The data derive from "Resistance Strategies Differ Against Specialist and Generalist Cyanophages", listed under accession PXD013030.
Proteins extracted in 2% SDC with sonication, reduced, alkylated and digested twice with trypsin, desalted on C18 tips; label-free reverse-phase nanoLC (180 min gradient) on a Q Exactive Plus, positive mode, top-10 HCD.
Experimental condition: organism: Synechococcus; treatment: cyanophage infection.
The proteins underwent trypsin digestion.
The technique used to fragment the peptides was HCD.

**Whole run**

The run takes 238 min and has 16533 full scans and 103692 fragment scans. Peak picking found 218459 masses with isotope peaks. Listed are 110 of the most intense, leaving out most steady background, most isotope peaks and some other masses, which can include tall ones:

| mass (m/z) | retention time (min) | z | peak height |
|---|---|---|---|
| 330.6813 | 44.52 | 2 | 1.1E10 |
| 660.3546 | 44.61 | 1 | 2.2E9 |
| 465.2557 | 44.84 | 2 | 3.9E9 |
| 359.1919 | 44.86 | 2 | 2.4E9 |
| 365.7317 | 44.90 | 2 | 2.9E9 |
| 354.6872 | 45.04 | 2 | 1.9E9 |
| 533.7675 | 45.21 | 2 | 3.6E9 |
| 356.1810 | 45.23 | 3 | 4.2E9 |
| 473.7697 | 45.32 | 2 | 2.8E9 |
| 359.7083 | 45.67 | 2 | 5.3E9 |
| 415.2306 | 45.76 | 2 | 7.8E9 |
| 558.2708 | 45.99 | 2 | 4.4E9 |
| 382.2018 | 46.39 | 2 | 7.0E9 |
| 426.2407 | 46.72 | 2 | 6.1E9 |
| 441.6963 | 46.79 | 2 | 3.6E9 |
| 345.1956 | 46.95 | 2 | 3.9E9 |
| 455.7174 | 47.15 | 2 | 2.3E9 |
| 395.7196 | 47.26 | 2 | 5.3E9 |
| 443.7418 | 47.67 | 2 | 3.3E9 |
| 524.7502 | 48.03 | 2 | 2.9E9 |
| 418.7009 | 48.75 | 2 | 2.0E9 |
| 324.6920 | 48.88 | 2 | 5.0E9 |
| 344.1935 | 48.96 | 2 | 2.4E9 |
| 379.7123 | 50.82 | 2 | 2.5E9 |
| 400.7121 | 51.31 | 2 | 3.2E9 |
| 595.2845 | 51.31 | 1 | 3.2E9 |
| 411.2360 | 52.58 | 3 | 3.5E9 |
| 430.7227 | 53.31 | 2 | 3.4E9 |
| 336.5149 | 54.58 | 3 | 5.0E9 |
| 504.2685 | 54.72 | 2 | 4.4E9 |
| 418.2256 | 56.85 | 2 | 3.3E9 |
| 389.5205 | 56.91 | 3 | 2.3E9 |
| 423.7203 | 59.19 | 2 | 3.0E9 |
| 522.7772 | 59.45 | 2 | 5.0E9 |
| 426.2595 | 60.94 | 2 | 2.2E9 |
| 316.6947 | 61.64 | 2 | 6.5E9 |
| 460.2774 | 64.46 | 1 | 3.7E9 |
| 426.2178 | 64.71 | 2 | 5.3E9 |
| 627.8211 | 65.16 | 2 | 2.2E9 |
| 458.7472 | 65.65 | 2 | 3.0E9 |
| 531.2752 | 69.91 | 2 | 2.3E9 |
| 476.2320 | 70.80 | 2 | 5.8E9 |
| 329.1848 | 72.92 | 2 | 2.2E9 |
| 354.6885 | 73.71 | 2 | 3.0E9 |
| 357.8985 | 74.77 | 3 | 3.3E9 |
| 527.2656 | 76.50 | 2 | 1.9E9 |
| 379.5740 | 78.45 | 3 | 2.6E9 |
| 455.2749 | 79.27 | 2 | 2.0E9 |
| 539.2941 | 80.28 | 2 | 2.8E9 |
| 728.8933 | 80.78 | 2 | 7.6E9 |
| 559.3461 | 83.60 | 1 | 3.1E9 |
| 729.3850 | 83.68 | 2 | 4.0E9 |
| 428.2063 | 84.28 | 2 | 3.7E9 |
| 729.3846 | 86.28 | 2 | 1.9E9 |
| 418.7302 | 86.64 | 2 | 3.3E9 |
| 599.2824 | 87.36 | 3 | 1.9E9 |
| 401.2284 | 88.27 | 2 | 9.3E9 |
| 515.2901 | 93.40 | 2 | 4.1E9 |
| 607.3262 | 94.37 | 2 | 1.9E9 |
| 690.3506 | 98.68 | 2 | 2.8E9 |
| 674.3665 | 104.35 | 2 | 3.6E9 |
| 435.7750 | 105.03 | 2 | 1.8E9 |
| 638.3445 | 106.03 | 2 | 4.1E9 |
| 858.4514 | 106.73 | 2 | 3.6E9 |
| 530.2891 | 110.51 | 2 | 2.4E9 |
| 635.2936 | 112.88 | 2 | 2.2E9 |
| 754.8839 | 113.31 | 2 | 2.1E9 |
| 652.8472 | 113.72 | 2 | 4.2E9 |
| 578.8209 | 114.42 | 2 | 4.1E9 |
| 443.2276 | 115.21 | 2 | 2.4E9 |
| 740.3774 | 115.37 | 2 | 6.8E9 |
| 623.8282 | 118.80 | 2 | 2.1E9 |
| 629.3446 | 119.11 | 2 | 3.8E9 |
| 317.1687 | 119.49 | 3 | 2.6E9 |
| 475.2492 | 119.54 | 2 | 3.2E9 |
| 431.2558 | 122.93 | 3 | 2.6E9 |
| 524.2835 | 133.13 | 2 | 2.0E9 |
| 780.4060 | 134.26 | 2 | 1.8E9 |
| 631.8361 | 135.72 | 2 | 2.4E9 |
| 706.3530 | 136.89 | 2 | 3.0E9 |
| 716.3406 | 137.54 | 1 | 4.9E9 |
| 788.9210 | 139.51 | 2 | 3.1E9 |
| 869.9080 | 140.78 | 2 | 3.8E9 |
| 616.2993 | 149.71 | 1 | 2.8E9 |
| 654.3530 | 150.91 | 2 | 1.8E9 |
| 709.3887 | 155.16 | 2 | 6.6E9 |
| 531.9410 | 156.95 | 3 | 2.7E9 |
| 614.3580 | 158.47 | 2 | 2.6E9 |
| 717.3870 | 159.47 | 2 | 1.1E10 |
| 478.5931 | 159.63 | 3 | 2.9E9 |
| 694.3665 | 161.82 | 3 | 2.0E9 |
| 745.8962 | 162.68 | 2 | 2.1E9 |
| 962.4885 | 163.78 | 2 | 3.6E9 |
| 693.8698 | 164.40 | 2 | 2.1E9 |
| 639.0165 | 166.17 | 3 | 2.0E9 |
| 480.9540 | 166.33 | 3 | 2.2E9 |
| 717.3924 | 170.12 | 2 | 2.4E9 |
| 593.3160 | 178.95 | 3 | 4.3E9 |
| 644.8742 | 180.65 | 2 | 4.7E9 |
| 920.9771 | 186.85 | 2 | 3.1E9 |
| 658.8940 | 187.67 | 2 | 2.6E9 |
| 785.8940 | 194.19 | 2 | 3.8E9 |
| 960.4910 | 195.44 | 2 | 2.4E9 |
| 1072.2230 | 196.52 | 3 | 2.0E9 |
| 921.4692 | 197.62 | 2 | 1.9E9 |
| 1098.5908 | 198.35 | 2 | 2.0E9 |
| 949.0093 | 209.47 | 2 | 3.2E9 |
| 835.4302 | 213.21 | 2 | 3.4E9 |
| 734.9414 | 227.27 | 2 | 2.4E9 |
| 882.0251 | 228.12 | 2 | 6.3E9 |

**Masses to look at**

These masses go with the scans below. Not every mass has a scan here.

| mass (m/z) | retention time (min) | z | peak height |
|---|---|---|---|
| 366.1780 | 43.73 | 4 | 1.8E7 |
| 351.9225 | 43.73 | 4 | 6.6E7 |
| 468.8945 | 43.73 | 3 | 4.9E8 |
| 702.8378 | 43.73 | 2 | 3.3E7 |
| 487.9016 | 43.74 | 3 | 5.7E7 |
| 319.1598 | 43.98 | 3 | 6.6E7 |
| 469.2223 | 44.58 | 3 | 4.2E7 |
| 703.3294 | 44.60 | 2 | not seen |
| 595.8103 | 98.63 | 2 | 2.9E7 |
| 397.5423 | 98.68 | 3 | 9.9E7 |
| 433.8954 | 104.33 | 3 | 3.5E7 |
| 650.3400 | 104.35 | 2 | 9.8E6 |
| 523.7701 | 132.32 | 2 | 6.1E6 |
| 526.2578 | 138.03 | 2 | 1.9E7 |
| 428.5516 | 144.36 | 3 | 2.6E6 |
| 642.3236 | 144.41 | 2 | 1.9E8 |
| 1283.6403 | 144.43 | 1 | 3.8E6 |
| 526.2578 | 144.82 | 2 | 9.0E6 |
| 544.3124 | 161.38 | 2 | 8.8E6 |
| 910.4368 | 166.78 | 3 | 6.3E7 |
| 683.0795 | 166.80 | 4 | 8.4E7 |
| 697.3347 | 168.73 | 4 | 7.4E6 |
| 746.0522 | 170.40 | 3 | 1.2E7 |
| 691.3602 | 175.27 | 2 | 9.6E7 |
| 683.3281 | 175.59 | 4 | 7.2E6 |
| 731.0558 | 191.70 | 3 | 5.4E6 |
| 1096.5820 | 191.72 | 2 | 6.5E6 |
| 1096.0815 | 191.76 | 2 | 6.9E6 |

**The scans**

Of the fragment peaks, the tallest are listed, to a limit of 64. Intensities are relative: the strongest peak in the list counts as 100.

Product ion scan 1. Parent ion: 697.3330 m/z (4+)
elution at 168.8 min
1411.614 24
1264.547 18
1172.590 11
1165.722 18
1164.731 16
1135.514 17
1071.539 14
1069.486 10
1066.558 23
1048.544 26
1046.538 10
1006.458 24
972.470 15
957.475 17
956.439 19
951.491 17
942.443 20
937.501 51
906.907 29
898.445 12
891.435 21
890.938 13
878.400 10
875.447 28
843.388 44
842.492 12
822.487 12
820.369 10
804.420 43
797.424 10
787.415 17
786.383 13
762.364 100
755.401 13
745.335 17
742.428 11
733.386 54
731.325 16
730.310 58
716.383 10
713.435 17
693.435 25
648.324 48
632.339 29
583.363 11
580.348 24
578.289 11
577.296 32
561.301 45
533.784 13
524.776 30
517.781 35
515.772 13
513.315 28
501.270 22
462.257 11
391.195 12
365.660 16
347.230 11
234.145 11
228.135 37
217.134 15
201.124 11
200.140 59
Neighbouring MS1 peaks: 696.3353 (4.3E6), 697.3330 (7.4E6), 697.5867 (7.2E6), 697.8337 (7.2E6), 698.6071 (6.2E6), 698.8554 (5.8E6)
Ion assignments: y2+ 234.145, y3+ 347.230, y4+ 462.257, y6+ 648.324, y7+ 762.364, y8+ 875.447, y16++ 890.938, y17++ 972.470, b6+ 730.310, b6++ 365.660, b7+ 843.388, b8+ 1006.458, b9+ 1135.514, b10+ 1264.547, b11+ 1411.614, b14++ 878.400, b15++ 906.907, b16++ 956.439, y7-NH3+ 745.335, y16++ isotope 891.435
ID: [+57.0215]-TREGNDLYEEFKESGVINADDLSK
Confidence in the match: less likely
Could also be: TRE[+57.0215]GNDLYEEFKESGVINADDLSK (less likely); TREGND[+57.0215]LYEEFKESGVINADDLSK (less likely)
The site of the modification is ambiguous.

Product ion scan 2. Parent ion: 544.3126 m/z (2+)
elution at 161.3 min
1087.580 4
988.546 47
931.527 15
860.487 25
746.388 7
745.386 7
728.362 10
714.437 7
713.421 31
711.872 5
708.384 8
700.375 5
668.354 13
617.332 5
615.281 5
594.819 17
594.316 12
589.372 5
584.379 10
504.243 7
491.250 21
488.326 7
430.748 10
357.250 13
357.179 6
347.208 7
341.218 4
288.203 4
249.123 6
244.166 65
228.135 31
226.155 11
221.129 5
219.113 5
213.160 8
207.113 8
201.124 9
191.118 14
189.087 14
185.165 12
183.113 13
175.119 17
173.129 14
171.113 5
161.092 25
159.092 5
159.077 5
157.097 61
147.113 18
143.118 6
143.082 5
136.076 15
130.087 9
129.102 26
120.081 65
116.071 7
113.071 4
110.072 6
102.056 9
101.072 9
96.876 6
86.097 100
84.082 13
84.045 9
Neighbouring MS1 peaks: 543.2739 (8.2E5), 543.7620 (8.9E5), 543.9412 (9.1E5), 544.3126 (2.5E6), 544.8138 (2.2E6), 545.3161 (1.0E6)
Ion assignments: y1+ 147.113, y2+ 244.166, y3+ 357.250, y5+ 584.379, y6+ 713.421, y7+ 860.487, y7++ 430.748, y8+ 931.527, y9+ 988.546, b2+ 157.097, b3+ 228.135, b5+ 504.243, y1-NH3+ 130.087, y2-H2O+ 226.155, a2+ 129.102, internal AF-CO 191.118, internal AF 219.113, internal NLL 341.218, internal ENL 357.179, imm E-H2O 84.045, imm K-NH3 84.082, imm L/I 86.097, imm E 102.056, imm F 120.081
ID: VGAFENLLPK
Confidence in the match: almost certain
Could also be: none found

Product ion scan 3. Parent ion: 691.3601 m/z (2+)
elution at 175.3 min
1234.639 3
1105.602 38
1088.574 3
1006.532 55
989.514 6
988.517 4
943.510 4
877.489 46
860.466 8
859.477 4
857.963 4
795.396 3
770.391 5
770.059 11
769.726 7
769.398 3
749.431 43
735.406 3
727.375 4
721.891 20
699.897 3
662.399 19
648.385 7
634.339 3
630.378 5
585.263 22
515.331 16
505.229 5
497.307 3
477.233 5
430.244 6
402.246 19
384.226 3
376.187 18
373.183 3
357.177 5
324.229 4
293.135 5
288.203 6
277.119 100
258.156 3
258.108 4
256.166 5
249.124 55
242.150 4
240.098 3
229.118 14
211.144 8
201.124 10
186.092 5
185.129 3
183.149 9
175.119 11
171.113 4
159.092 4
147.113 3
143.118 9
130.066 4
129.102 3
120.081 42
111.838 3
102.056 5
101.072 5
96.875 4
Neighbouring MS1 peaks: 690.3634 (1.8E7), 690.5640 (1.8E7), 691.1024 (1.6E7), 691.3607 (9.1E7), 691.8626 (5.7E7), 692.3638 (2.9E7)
Ion assignments: y1+ 175.119, y2+ 288.203, y3+ 402.246, y4+ 515.331, y5+ 662.399, y6+ 749.431, y7+ 877.489, y8+ 1006.532, y9+ 1105.602, y10+ 1234.639, b2+ 277.119, b3+ 376.187, b4+ 505.229, y7-H2O+ 859.477, y7-NH3+ 860.466, y7-H2O++ 430.244, y8-H2O+ 988.517, y8-NH3+ 989.514, y9-NH3+ 1088.574, a2+ 249.124, a4+ 477.233, internal EV-CO 201.124, internal EV 229.118, internal EQ-H2O 240.098, internal EQ 258.108, internal VEQ 357.177, imm Q 101.072, imm E 102.056, imm F 120.081
ID: FEVEQSFINLR
Confidence in the match: almost certain
Could also be: none found

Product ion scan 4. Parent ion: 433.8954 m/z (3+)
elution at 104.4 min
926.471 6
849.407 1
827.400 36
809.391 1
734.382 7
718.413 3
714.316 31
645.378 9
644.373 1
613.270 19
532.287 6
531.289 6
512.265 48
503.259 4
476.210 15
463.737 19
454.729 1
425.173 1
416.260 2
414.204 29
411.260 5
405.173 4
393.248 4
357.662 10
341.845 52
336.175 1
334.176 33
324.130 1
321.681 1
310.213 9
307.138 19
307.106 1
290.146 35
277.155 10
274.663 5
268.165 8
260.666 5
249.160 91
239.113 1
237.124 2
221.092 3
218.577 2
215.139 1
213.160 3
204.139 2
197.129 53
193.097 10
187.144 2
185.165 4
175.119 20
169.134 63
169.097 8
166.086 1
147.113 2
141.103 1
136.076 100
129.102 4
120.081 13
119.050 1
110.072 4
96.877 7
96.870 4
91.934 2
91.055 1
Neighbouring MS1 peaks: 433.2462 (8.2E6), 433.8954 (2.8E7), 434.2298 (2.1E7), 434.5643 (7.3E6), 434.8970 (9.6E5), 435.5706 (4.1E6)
Ion assignments: y1+ 175.119, y2+ 290.146, y3+ 405.173, y4+ 476.210, y5+ 613.270, y5++ 307.138, y6+ 714.316, y6++ 357.662, y7+ 827.400, y7++ 414.204, y8+ 926.471, y8++ 463.737, y9++ 512.265, y9+++ 341.845, b2+ 277.155, y7-H2O+ 809.391, y8-H2O++ 454.729, y9-H2O++ 503.259, a2+ 249.160, internal PV-CO 169.134, internal VL-CO 185.165, internal LT-CO 187.144, internal PV 197.129, internal VL 213.160, internal LT 215.139, internal TH 239.113, internal IPV 310.213, internal HAD 324.130, internal PVLT 411.260, imm H 110.072, imm Y 136.076
ID: YIPVLTHADDR
Confidence in the match: almost certain
Could also be: none found

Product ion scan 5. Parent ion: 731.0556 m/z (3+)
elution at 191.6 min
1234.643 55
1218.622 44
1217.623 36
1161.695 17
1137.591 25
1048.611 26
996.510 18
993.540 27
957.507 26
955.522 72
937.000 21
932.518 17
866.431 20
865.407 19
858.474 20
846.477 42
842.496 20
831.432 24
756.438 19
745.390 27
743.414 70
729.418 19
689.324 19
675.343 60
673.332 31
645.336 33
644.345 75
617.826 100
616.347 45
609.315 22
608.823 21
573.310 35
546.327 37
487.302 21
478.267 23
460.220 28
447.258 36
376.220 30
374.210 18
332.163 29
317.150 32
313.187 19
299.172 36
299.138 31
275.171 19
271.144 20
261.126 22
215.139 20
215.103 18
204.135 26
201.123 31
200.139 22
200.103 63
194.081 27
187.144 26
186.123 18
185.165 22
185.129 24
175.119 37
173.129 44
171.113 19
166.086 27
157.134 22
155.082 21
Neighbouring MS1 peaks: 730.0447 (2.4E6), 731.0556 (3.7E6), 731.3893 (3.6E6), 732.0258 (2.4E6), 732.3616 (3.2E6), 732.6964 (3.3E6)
Ion assignments: y2+ 204.135, y3+ 275.171, y4+ 376.220, y5+ 447.258, y6+ 546.327, y9+ 846.477, y10+ 993.540, y12+ 1137.591, y13+ 1234.643, y13++ 617.826, y14++ 675.343, b2+ 261.126, b3+ 332.163, b4+ 460.220, b5+ 573.310, b6+ 644.345, b7+ 743.414, b9+ 957.507, y2-H2O+ 186.123, y13-NH3+ 1217.623, y13-H2O++ 608.823, y13-NH3++ 609.315, a6+ 616.347, internal PG 155.082, internal LA-CO 157.134, internal AV 171.113, internal LA 185.129, internal AQ 200.103, internal AK 200.139, internal VD 215.103, internal LAQ 313.187, y13-NH3+ isotope 1218.622
ID: M[+15.9949]LAQLAVVDPGSFSNVVATAKG
Confidence in the match: almost certain
Could also be: none found

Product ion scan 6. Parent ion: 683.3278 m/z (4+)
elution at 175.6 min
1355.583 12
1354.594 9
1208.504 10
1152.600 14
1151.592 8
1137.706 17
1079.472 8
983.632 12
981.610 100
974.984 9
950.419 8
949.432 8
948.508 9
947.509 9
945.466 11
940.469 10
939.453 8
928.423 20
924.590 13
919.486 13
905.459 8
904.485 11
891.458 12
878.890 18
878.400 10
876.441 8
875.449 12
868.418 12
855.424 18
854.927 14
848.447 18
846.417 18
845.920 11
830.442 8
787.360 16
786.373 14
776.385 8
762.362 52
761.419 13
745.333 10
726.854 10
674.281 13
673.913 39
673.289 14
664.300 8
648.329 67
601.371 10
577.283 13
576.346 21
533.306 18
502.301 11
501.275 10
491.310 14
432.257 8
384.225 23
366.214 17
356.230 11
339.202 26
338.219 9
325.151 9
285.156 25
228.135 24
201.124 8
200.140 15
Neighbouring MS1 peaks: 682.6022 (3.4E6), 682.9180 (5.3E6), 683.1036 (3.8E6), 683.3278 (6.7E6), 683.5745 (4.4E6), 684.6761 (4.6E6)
Ion assignments: y5+ 577.283, y6+ 648.329, y7+ 762.362, y8+ 875.449, b6+ 674.281, b7+ 787.360, b8+ 950.419, b9+ 1079.472, b10+ 1208.504, b11+ 1355.583, b15++ 878.890, b16++ 928.423, y7-NH3+ 745.333, internal GVIN 384.225
ID: TREGN[+0.9840]DLYEEFKESGVINADDLSK
Confidence in the match: more likely than not
Could also be: none found

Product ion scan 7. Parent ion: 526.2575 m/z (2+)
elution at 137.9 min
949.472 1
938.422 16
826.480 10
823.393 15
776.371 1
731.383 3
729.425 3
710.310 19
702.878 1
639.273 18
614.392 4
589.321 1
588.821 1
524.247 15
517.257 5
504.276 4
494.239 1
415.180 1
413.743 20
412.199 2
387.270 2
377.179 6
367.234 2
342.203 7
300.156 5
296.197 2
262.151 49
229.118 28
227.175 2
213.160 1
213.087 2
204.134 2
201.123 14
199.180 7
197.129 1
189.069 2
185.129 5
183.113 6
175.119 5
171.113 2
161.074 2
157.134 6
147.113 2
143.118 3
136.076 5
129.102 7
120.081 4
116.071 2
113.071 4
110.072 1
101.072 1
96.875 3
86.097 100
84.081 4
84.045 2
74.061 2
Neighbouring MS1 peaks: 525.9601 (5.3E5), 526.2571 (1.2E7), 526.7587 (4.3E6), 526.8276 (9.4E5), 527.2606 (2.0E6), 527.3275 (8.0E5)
Ion assignments: y1+ 175.119, y2+ 262.151, y3+ 377.179, y4+ 524.247, y5+ 639.273, y6+ 710.310, y7+ 823.393, y7++ 412.199, y8+ 938.422, b2+ 229.118, b3+ 342.203, a2+ 201.123, p-H2O++ 517.257, internal LA-CO 157.134, internal LA 185.129, internal DLA 300.156, internal DLAD 415.180, imm L/I 86.097, imm F 120.081
ID: IDLADFN[+0.9840]SR
Confidence in the match: almost certain
Could also be: none found

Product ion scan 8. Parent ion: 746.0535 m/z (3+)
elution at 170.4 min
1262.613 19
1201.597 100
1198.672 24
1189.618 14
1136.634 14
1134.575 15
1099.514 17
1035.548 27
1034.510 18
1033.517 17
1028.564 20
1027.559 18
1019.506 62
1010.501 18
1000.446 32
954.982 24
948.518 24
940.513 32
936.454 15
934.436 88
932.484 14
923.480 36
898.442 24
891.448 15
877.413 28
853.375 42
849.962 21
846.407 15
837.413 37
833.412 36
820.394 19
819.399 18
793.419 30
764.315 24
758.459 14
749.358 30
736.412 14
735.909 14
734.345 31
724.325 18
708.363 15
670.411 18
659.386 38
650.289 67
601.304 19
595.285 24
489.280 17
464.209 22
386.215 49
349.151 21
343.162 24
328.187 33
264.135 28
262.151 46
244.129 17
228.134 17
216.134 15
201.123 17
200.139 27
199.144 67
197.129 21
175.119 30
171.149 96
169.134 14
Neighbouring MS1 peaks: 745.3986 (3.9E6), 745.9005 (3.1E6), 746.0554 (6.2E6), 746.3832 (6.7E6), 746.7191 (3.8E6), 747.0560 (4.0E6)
Ion assignments: y1+ 175.119, y2+ 262.151, y4+ 464.209, y5+ 650.289, y6+ 749.358, y7+ 820.394, y8+ 877.413, y9+ 934.436, y12+ 1201.597, y12++ 601.304, y17++ 898.442, y18++ 954.982, y19++ 1019.506, b2+ 199.144, b3+ 328.187, b9+ 1035.548, b11+ 1189.618, y16-NH3++ 846.407, y19-H2O++ 1010.501, a2+ 171.149, internal LS 201.123, internal GIG 228.134
ID: VVELSQEHLPGIGGAVWSDSR
Confidence in the match: almost certain
Could also be: none found

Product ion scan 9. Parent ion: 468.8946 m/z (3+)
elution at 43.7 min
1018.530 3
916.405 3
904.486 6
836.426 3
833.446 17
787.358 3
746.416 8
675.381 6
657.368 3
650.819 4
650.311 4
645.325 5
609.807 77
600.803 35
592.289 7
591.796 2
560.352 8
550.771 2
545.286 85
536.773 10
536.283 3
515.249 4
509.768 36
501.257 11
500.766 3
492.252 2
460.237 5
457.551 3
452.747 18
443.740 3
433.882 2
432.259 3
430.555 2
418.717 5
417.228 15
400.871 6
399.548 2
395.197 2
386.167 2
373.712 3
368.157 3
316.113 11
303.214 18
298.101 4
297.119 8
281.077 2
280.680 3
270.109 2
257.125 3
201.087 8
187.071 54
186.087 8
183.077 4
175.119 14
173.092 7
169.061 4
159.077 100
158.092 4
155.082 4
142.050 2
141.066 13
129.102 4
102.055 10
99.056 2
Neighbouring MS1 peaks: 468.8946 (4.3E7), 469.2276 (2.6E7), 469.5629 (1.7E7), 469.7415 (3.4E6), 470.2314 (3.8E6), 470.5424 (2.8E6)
Ion assignments: y1+ 175.119, y2+ 303.214, y3+ 432.259, y4+ 560.352, y4++ 280.680, y5+ 675.381, y6+ 746.416, y6++ 373.712, y7+ 833.446, y7++ 417.228, y8+ 904.486, y8++ 452.747, y9+ 1018.530, y9++ 509.768, y10++ 545.286, y11++ 609.807, y12++ 645.325, y12+++ 430.555, b2+ 187.071, b3+ 316.113, y1-NH3+ 158.092, y5-H2O+ 657.368, y8-H2O++ 443.740, y9-H2O++ 500.766, y9-NH3++ 501.257, y10-H2O++ 536.283, y10-NH3++ 536.773, y11-H2O++ 600.803, b2-H2O+ 169.061, b3-H2O+ 298.101, a2+ 159.077, internal AE-CO 173.092, internal AE-H2O 183.077, internal AN 186.087, internal AE 201.087, internal ANA 257.125, internal AEAN 386.167, imm E 102.055
ID: DAEANASADKEKR
Confidence in the match: almost certain
Could also be: none found

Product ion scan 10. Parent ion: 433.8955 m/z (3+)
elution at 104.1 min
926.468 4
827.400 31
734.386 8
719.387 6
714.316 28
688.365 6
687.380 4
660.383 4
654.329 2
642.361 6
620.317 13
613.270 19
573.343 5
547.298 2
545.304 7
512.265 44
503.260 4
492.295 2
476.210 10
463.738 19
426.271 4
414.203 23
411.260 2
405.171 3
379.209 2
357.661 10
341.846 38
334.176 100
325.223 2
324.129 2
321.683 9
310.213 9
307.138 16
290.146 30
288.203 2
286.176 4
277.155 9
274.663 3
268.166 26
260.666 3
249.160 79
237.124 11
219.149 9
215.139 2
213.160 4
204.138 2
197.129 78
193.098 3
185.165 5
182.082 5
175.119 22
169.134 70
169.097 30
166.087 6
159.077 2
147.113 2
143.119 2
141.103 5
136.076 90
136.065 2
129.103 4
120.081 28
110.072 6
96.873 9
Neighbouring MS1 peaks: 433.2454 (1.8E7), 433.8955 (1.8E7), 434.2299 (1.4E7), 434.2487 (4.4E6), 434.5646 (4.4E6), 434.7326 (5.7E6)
Same precursor as scan 4 and at about the same time. The peaks in common include that scan's y6+, y6++, y7+, y7++, y8+, y8++, y9++ and y9+++.
Ion assignments: y1+ 175.119, y2+ 290.146, y3+ 405.171, y4+ 476.210, y5+ 613.270, y5++ 307.138, y6+ 714.316, y6++ 357.661, y7+ 827.400, y7++ 414.203, y8+ 926.468, y8++ 463.738, y9++ 512.265, y9+++ 341.846, b2+ 277.155, y9-H2O++ 503.260, a2+ 249.160, internal PV-CO 169.134, internal VL-CO 185.165, internal PV 197.129, internal VL 213.160, internal LT 215.139, internal IPV 310.213, internal HAD 324.129, internal PVLT 411.260, imm H 110.072, imm Y 136.076
ID: YIPVLTHADDR
Confidence in the match: almost certain
Could also be: none found
Probably mixed in: LQHIPAPGEALR [z=3] - y2+ 288.203, b3+ 379.209, b4+ 492.295, y5+ 545.304, y6+ 642.361, b6+ 660.383

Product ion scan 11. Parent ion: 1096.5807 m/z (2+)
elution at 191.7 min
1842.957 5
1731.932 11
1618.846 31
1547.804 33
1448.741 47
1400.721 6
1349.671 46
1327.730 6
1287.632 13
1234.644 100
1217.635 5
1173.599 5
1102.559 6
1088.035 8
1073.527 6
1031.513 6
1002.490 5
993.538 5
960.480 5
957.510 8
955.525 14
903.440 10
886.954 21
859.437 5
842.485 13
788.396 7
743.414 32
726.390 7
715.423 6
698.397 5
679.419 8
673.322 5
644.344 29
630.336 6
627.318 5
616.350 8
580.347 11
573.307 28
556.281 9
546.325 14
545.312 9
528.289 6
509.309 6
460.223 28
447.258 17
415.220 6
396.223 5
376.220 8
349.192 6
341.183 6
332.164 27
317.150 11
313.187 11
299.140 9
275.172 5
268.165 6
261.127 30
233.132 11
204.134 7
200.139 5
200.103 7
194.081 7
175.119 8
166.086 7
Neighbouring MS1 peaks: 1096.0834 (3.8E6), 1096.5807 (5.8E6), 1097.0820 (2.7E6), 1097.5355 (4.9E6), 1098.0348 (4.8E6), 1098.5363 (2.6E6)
Ion assignments: y2+ 204.134, y3+ 275.172, y4+ 376.220, y5+ 447.258, y6+ 546.325, y10+ 993.538, y13+ 1234.644, y14+ 1349.671, y15+ 1448.741, y16+ 1547.804, y17+ 1618.846, y18+ 1731.932, b2+ 261.127, b3+ 332.164, b4+ 460.223, b5+ 573.307, b6+ 644.344, b7+ 743.414, b8+ 842.485, b9+ 957.510, y19-NH3+ 1842.957, b3-CH4SO+ 268.165, b4-CH4SO+ 396.223, b5-CH4SO+ 509.309, b5-NH3+ 556.281, b6-CH4SO+ 580.347, b6-NH3+ 627.318, b7-CH4SO+ 679.419, b7-NH3+ 726.390, a2+ 233.132, a5+ 545.312, a6+ 616.350, a7+ 715.423, internal AQ 200.103, internal AK 200.139, internal LAQ 313.187
ID: M[+15.9949]LAQLAVVDPGSFSNVVATAKG at M+1
Confidence in the match: almost certain
Could also be: none found

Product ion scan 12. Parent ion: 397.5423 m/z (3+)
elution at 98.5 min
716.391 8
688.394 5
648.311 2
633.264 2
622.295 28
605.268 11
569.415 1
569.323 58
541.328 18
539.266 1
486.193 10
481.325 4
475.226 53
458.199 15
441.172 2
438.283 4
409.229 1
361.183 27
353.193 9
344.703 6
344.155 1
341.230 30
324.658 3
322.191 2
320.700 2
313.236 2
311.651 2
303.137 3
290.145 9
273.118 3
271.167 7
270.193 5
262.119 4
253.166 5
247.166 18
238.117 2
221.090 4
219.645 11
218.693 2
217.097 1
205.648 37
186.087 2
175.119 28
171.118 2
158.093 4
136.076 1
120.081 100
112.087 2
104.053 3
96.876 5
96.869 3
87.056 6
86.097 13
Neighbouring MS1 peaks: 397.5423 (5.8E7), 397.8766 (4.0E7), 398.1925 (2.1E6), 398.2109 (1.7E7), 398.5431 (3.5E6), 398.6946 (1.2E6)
Ion assignments: y1+ 175.119, y2+ 290.145, y3+ 361.183, y4+ 475.226, y4++ 238.117, y5+ 622.295, y5++ 311.651, y9++ 539.266, b2+ 270.193, b3+ 341.230, b3++ 171.118, b4+ 438.283, b4++ 219.645, b5+ 569.323, b6+ 716.391, y1-NH3+ 158.093, y2-NH3+ 273.118, y3-NH3+ 344.155, y4-NH3+ 458.199, y5-NH3+ 605.268, y5-NH3++ 303.137, b2-NH3+ 253.166, a3+ 313.236, a5+ 541.328, a6+ 688.394, internal NA 186.087, internal FN 262.119, imm L/I 86.097, imm N 87.056, imm M 104.053, imm R-NH3 112.087, imm F 120.081
ID: LRAPMFNADR
Confidence in the match: almost certain
Could also be: none found

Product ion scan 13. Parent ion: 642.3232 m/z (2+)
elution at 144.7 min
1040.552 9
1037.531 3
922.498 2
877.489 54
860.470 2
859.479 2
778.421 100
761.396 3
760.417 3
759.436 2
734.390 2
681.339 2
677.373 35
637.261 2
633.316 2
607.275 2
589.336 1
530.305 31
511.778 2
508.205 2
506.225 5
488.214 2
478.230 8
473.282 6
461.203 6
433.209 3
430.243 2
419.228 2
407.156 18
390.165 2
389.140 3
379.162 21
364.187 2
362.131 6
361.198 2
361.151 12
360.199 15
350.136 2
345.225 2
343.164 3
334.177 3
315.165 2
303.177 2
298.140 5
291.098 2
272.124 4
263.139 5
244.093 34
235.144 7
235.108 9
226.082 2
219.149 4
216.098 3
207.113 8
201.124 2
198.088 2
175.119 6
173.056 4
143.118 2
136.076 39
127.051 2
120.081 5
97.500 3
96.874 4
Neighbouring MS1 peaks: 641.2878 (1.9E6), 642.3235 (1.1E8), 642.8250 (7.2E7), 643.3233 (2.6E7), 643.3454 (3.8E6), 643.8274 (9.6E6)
Ion assignments: y1+ 175.119, y2+ 303.177, y3+ 360.199, y4+ 473.282, y5+ 530.305, y6+ 677.373, y7+ 778.421, y8+ 877.489, y9+ 1040.552, b2+ 173.056, b3+ 244.093, b4+ 407.156, b5+ 506.225, b6+ 607.275, y7-H2O+ 760.417, y7-NH3+ 761.396, y8-H2O+ 859.479, y8-NH3+ 860.470, y8-H2O++ 430.243, y9-H2O++ 511.778, b3-H2O+ 226.082, b5-H2O+ 488.214, a3+ 216.098, a4+ 379.162, a5+ 478.230, p-H2O++ 633.316, internal VT 201.124, internal AY-CO 207.113, internal AY 235.108, internal YV-CO 235.144, internal YV 263.139, internal AYV 334.177, internal DAY 350.136, internal YVT 364.187, internal TFGL 419.228, imm F 120.081, imm Y 136.076
ID: GDAYVTFGLGQR
Confidence in the match: almost certain
Could also be: none found

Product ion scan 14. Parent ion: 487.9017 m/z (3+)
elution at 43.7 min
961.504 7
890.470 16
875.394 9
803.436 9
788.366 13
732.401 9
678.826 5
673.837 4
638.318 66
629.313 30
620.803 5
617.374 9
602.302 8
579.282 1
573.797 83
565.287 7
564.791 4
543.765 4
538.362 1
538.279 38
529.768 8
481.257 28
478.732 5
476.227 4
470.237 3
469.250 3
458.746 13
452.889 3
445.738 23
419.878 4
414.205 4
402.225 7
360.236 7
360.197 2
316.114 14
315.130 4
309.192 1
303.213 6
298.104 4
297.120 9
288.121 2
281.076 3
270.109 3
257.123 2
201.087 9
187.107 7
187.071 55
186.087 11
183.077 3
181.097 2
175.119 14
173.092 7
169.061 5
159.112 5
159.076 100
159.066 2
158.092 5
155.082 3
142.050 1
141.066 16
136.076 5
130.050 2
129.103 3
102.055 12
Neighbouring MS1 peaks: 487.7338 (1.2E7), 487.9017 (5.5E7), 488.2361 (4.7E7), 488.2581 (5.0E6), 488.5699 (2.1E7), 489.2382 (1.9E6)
Ion assignments: y1+ 175.119, y2+ 360.236, y4+ 617.374, y4++ 309.192, y5+ 732.401, y6+ 803.436, y6++ 402.225, y7+ 890.470, y7++ 445.738, y8+ 961.504, y8++ 481.257, y9++ 538.279, y10++ 573.797, y11++ 638.318, y12++ 673.837, b2+ 187.071, b3+ 316.114, y1-NH3+ 158.092, y9-NH3++ 529.768, y10-H2O++ 564.791, y10-NH3++ 565.287, y11-H2O++ 629.313, b2-H2O+ 169.061, b3-H2O+ 298.104, a2+ 159.076, a3+ 288.121, internal AE-CO 173.092, internal AE-H2O 183.077, internal AN 186.087, internal AE 201.087, internal ANA 257.123, internal EAN-H2O 297.120, internal EAN 315.130, imm E 102.055
ID: DAEANASADKEK[+57.0215]R
Confidence in the match: less likely
Could also be: DAEANASADK[+57.0215]EKR (less likely); DAEANASADKE[+57.0215]KR (less likely)
The site of the modification is ambiguous.

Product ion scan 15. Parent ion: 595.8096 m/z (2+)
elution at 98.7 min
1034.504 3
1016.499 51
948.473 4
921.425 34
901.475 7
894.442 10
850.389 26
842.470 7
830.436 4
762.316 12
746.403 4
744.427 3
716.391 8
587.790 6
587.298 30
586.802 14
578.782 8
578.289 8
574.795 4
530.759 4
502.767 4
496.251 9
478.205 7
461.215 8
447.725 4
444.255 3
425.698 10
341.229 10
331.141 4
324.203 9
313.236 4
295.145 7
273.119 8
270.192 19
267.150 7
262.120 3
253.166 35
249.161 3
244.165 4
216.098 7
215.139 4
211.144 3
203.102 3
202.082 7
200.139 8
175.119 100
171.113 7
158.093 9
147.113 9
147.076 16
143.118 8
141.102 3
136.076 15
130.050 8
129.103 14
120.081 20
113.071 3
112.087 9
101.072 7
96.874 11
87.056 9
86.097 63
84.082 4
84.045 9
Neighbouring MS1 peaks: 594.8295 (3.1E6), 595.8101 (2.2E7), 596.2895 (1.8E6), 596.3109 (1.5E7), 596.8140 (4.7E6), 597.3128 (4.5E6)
Same neutral mass as scan 12, in a different charge state and at about the same time. Recurring here: that scan's b2+, b3+, b6+ and y1+.
Ion assignments: y1+ 175.119, y7+ 850.389, y7++ 425.698, y8+ 921.425, y8++ 461.215, b2+ 270.192, b3+ 341.229, b6+ 716.391, b7+ 830.436, b8+ 901.475, b9+ 1016.499, y1-NH3+ 158.093, y2-NH3+ 273.119, y9-NH3++ 530.759, b2-NH3+ 253.166, b3-NH3+ 324.203, a3+ 313.236, p-H2O++ 586.802, p-NH3++ 587.298, internal FN 262.120, imm L/I 86.097, imm N 87.056, imm R-NH3 112.087, imm F 120.081
ID: LRAPMFNADR
Confidence in the match: almost certain
Could also be: none found

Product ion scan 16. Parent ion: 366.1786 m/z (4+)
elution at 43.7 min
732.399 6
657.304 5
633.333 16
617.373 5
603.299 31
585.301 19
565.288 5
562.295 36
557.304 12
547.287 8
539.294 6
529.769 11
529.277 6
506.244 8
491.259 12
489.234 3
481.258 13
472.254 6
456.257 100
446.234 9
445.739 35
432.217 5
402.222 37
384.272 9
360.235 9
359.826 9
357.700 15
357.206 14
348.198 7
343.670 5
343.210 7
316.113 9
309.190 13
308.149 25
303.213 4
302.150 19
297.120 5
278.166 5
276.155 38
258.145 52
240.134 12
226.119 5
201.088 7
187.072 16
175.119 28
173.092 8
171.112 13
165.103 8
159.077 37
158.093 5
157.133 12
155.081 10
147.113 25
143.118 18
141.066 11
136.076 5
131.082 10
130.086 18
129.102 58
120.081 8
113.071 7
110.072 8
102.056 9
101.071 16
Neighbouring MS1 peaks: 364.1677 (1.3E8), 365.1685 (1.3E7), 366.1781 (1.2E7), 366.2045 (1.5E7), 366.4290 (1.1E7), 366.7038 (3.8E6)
Relative to scan 9, this peptide measures about 57.02 Da heavier. The peaks in common include that scan's b2+, b3+ and y1+. Moved by the same mass, divided by the ion's charge: that scan's y2+ to 360.235, y4+ to 617.373, y4++ to 309.190, y5+ to 732.399, y6++ to 402.222.
Ion assignments: y1+ 175.119, y2+ 360.235, y4+ 617.373, y4++ 309.190, y5+ 732.399, y6++ 402.222, y7++ 445.739, y8++ 481.258, b2+ 187.072, b3+ 316.113, y1-NH3+ 158.093, y2-NH3+ 343.210, y3-NH3+ 472.254, y5-H2O++ 357.700, y9-H2O++ 529.277, y9-NH3++ 529.769, y10-NH3++ 565.288, a2+ 159.077, imm E 102.056
ID: DAEANASADKEK[+57.0215]R
Confidence in the match: about even
Could also be: DAEANASADK[+57.0215]EKR (less likely); DAEANASADKE[+57.0215]KR (less likely)
The site of the modification is ambiguous.

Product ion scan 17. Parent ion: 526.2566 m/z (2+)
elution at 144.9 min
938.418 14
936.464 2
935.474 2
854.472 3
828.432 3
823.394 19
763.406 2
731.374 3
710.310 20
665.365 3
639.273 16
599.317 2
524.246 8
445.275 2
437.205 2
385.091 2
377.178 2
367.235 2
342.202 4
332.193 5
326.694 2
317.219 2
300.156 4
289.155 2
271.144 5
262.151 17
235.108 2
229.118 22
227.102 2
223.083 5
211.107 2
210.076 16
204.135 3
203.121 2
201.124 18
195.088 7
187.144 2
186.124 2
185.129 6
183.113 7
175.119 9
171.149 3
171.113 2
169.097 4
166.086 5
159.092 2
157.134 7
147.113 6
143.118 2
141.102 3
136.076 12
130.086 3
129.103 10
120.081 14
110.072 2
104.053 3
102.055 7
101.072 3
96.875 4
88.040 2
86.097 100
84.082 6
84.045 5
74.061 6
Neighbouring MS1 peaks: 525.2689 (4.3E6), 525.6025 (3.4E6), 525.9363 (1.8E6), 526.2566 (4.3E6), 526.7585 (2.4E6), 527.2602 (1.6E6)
The same precursor as scan 7, but 7 min later. Shared peaks include scan 7's y1+, y2+, y3+, y4+, y5+, y6+, y7+ and y8+.
Ion assignments: y1+ 175.119, y2+ 262.151, y3+ 377.178, y4+ 524.246, y5+ 639.273, y6+ 710.310, y7+ 823.394, y8+ 938.418, b2+ 229.118, b3+ 342.202, b2-H2O+ 211.107, a2+ 201.124, internal LA-CO 157.134, internal LA 185.129, internal DLA 300.156, imm L/I 86.097, imm D 88.040, imm F 120.081
ID: IDLADFN[+0.9840]SR
Confidence in the match: almost certain
Could also be: none found

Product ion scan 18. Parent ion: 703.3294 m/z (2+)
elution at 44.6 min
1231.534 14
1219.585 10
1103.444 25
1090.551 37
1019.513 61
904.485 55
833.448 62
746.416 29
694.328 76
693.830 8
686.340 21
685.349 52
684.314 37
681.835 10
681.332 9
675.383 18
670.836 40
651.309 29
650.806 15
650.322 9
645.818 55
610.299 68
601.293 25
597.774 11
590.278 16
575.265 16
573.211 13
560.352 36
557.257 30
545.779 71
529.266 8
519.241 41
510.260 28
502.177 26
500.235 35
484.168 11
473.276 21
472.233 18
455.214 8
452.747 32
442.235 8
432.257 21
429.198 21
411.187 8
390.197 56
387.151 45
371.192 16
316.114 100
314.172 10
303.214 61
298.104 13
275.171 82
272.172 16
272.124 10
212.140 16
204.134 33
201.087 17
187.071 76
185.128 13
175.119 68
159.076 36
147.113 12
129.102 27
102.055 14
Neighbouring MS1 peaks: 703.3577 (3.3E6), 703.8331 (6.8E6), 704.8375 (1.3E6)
Compared with scan 9, this peptide measures about 0.98 Da heavier. Shared peaks include scan 9's y2+, y3+, y4+, y5+, y6+, y7+, y8+ and y8++. Moved by the same mass, divided by the ion's charge: scan 9's y9+ to 1019.513, y9++ to 510.260, y10++ to 545.779, y11++ to 610.299, y12++ to 645.818.
Ion assignments: y1+ 175.119, y2+ 303.214, y3+ 432.257, y4+ 560.352, y5+ 675.383, y6+ 746.416, y7+ 833.448, y8+ 904.485, y8++ 452.747, y9+ 1019.513, y9++ 510.260, y10+ 1090.551, y10++ 545.779, y11+ 1219.585, y11++ 610.299, y12++ 645.818, b2+ 187.071, b3+ 316.114, b4+ 387.151, b5+ 502.177, b6+ 573.211, b11+ 1103.444, b12+ 1231.534, y11-H2O++ 601.293, b3-H2O+ 298.104, b5-H2O+ 484.168, a2+ 159.076, p-H2O++ 694.328, internal AE 201.087, internal AEA 272.124, imm E 102.055
ID: DAEAN[+0.9840]ASADKEKR
Confidence in the match: almost certain
Could also be: none found

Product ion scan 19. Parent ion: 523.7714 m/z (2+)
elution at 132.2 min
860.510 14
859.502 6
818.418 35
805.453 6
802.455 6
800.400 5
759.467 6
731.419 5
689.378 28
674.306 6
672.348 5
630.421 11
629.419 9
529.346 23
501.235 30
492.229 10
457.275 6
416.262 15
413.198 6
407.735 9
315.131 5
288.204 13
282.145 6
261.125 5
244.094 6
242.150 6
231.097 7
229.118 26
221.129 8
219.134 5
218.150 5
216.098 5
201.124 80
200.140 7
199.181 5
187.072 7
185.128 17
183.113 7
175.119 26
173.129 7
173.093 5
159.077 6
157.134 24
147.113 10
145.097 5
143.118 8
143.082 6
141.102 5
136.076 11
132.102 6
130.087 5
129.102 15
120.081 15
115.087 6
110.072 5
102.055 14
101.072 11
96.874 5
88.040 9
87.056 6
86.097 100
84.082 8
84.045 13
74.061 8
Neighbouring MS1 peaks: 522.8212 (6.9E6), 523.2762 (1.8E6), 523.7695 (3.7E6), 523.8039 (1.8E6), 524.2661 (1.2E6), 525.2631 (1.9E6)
Ion assignments: y1+ 175.119, y2+ 288.204, y3+ 416.262, y4+ 529.346, y5+ 689.378, y6+ 818.418, b2+ 229.118, y5-NH3+ 672.348, a1+ 88.040, a2+ 201.124, internal LQ 242.150, imm E-H2O 84.045, imm L/I 86.097, imm Q 101.072, imm E 102.055
ID: DLEC[+57.0215]LQLR
Confidence in the match: almost certain
Could also be: none found

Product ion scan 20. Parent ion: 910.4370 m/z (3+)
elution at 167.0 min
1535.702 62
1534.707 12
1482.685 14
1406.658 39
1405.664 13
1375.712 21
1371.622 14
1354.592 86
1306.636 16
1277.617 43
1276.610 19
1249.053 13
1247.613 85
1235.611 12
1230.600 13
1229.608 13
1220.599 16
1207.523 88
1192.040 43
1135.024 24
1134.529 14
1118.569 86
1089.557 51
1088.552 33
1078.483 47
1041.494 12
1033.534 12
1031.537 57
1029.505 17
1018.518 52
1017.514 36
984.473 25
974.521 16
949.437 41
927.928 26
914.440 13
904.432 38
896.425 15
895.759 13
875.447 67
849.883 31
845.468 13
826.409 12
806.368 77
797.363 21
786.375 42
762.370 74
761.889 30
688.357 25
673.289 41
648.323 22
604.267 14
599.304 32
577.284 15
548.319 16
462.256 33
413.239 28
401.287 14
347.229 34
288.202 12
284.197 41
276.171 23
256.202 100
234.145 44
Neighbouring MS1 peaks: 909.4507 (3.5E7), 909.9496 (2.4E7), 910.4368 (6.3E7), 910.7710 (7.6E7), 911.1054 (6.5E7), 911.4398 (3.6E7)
Ion assignments: y2+ 234.145, y3+ 347.229, y4+ 462.256, y5+ 577.284, y6+ 648.323, y7+ 762.370, y8+ 875.447, y9+ 974.521, y10+ 1031.537, y11+ 1118.569, y12+ 1247.613, y13+ 1375.712, y13++ 688.357, y14++ 761.889, y15++ 826.409, b6+ 673.289, b7+ 786.375, b8+ 949.437, b9+ 1078.483, b10+ 1207.523, b10++ 604.267, b11+ 1354.592, b12+ 1482.685, b13++ 806.368, b14++ 849.883, b16++ 927.928, b17++ 984.473, b18++ 1041.494, b20++ 1134.529, b21++ 1192.040, y12-H2O+ 1229.608, y20-NH3++ 1135.024, b13-H2O++ 797.363, p-H2O+++ 904.432, internal FK 276.171
ID: TREGNDLYEEFKESGVINADDLSK
Confidence in the match: almost certain
Could also be: none found

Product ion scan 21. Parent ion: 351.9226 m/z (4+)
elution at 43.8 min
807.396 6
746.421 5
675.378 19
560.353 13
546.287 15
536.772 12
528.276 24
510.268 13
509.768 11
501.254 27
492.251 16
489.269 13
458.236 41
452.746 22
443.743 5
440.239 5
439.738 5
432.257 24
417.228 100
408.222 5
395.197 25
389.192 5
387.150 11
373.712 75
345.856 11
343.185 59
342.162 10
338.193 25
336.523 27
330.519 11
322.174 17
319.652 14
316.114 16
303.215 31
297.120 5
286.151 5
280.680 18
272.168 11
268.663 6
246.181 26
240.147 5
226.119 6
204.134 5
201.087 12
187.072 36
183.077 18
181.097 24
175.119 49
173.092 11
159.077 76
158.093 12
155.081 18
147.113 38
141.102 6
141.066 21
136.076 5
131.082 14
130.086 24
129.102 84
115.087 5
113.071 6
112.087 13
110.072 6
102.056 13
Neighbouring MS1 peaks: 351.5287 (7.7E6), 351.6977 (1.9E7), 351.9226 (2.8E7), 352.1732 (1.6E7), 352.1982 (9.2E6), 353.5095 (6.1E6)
Same neutral mass as scan 9, in a different charge state and at about the same time. The peaks in common include scan 9's y4+, y4++, y5+, y6+, y6++, y7++, y8++ and y9++.
Ion assignments: y1+ 175.119, y2+ 303.215, y3+ 432.257, y4+ 560.353, y4++ 280.680, y5+ 675.378, y5++ 338.193, y6+ 746.421, y6++ 373.712, y7++ 417.228, y8++ 452.746, y9++ 509.768, b2+ 187.072, b3+ 316.114, b4+ 387.150, y1-NH3+ 158.093, y4-NH3++ 272.168, y7-H2O++ 408.222, y8-H2O++ 443.743, y9-NH3++ 501.254, y10-NH3++ 536.772, a2+ 159.077, internal AE-CO 173.092, internal AE-H2O 183.077, internal AE 201.087, imm E 102.056, imm R-NH3 112.087, y9++ isotope 510.268
ID: DAEANASADKEKR
Confidence in the match: almost certain
Could also be: none found

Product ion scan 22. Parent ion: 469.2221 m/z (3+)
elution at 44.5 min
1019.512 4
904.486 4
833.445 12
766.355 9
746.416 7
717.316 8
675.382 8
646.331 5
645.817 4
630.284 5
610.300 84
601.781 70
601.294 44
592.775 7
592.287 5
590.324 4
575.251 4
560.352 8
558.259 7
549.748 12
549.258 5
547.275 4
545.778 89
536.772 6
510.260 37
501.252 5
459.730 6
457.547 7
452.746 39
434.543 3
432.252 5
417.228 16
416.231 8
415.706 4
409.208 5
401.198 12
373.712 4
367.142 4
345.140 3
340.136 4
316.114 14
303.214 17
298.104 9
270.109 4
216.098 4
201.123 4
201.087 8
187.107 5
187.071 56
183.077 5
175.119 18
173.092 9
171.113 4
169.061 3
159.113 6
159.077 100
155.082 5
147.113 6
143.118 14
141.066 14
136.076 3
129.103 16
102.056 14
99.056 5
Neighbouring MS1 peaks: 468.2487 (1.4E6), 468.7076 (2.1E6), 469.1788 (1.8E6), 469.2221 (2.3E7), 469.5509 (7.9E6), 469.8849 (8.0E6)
Same neutral mass as scan 18, in a different charge state and at about the same time. The peaks in common include scan 18's y7+, y8+, y8++, y9+, y9++, y10++, y11++ and y12++.
Ion assignments: y1+ 175.119, y2+ 303.214, y3+ 432.252, y4+ 560.352, y5+ 675.382, y6+ 746.416, y6++ 373.712, y7+ 833.445, y7++ 417.228, y8+ 904.486, y8++ 452.746, y9+ 1019.512, y9++ 510.260, y10++ 545.778, y11++ 610.300, y12++ 645.817, b2+ 187.071, b3+ 316.114, y9-H2O++ 501.252, y10-H2O++ 536.772, y11-H2O++ 601.294, y11-NH3++ 601.781, b2-H2O+ 169.061, b3-H2O+ 298.104, a2+ 159.077, internal AE-CO 173.092, internal AE-H2O 183.077, internal AE 201.087, internal AN[+0.9840]AS 345.140, imm E 102.056
ID: DAEAN[+0.9840]ASADKEKR
Confidence in the match: almost certain
Could also be: none found

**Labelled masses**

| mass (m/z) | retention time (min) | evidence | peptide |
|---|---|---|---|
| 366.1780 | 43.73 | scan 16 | DAEANASADKEK[+57.0215]R (uncertain) |
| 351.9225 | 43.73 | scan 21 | DAEANASADKEKR |
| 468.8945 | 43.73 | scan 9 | DAEANASADKEKR |
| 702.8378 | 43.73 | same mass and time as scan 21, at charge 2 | DAEANASADKEKR |
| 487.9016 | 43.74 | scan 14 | DAEANASADKEK[+57.0215]R (only a guess) |
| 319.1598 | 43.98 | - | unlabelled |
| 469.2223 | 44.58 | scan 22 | DAEAN[+0.9840]ASADKEKR |
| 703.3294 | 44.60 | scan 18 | DAEAN[+0.9840]ASADKEKR |
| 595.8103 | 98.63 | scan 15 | LRAPMFNADR |
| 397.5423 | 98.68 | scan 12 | LRAPMFNADR |
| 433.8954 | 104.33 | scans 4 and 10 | YIPVLTHADDR |
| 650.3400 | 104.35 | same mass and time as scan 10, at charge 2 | YIPVLTHADDR |
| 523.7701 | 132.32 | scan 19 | DLEC[+57.0215]LQLR |
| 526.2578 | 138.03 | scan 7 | IDLADFN[+0.9840]SR |
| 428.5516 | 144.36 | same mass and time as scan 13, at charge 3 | GDAYVTFGLGQR |
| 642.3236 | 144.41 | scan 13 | GDAYVTFGLGQR |
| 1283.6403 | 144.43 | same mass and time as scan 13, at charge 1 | GDAYVTFGLGQR |
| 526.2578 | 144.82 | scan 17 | IDLADFN[+0.9840]SR |
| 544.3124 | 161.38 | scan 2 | VGAFENLLPK |
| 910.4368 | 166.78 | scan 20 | TREGNDLYEEFKESGVINADDLSK |
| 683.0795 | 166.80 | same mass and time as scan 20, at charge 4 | TREGNDLYEEFKESGVINADDLSK |
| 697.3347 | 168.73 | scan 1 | [+57.0215]-TREGNDLYEEFKESGVINADDLSK (only a guess) |
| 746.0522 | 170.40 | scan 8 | VVELSQEHLPGIGGAVWSDSR |
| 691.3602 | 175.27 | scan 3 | FEVEQSFINLR |
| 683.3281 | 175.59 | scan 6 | TREGN[+0.9840]DLYEEFKESGVINADDLSK (uncertain) |
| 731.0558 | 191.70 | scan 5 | M[+15.9949]LAQLAVVDPGSFSNVVATAKG |
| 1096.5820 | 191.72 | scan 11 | M[+15.9949]LAQLAVVDPGSFSNVVATAKG at M+1 |
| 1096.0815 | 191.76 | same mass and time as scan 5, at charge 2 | M[+15.9949]LAQLAVVDPGSFSNVVATAKG |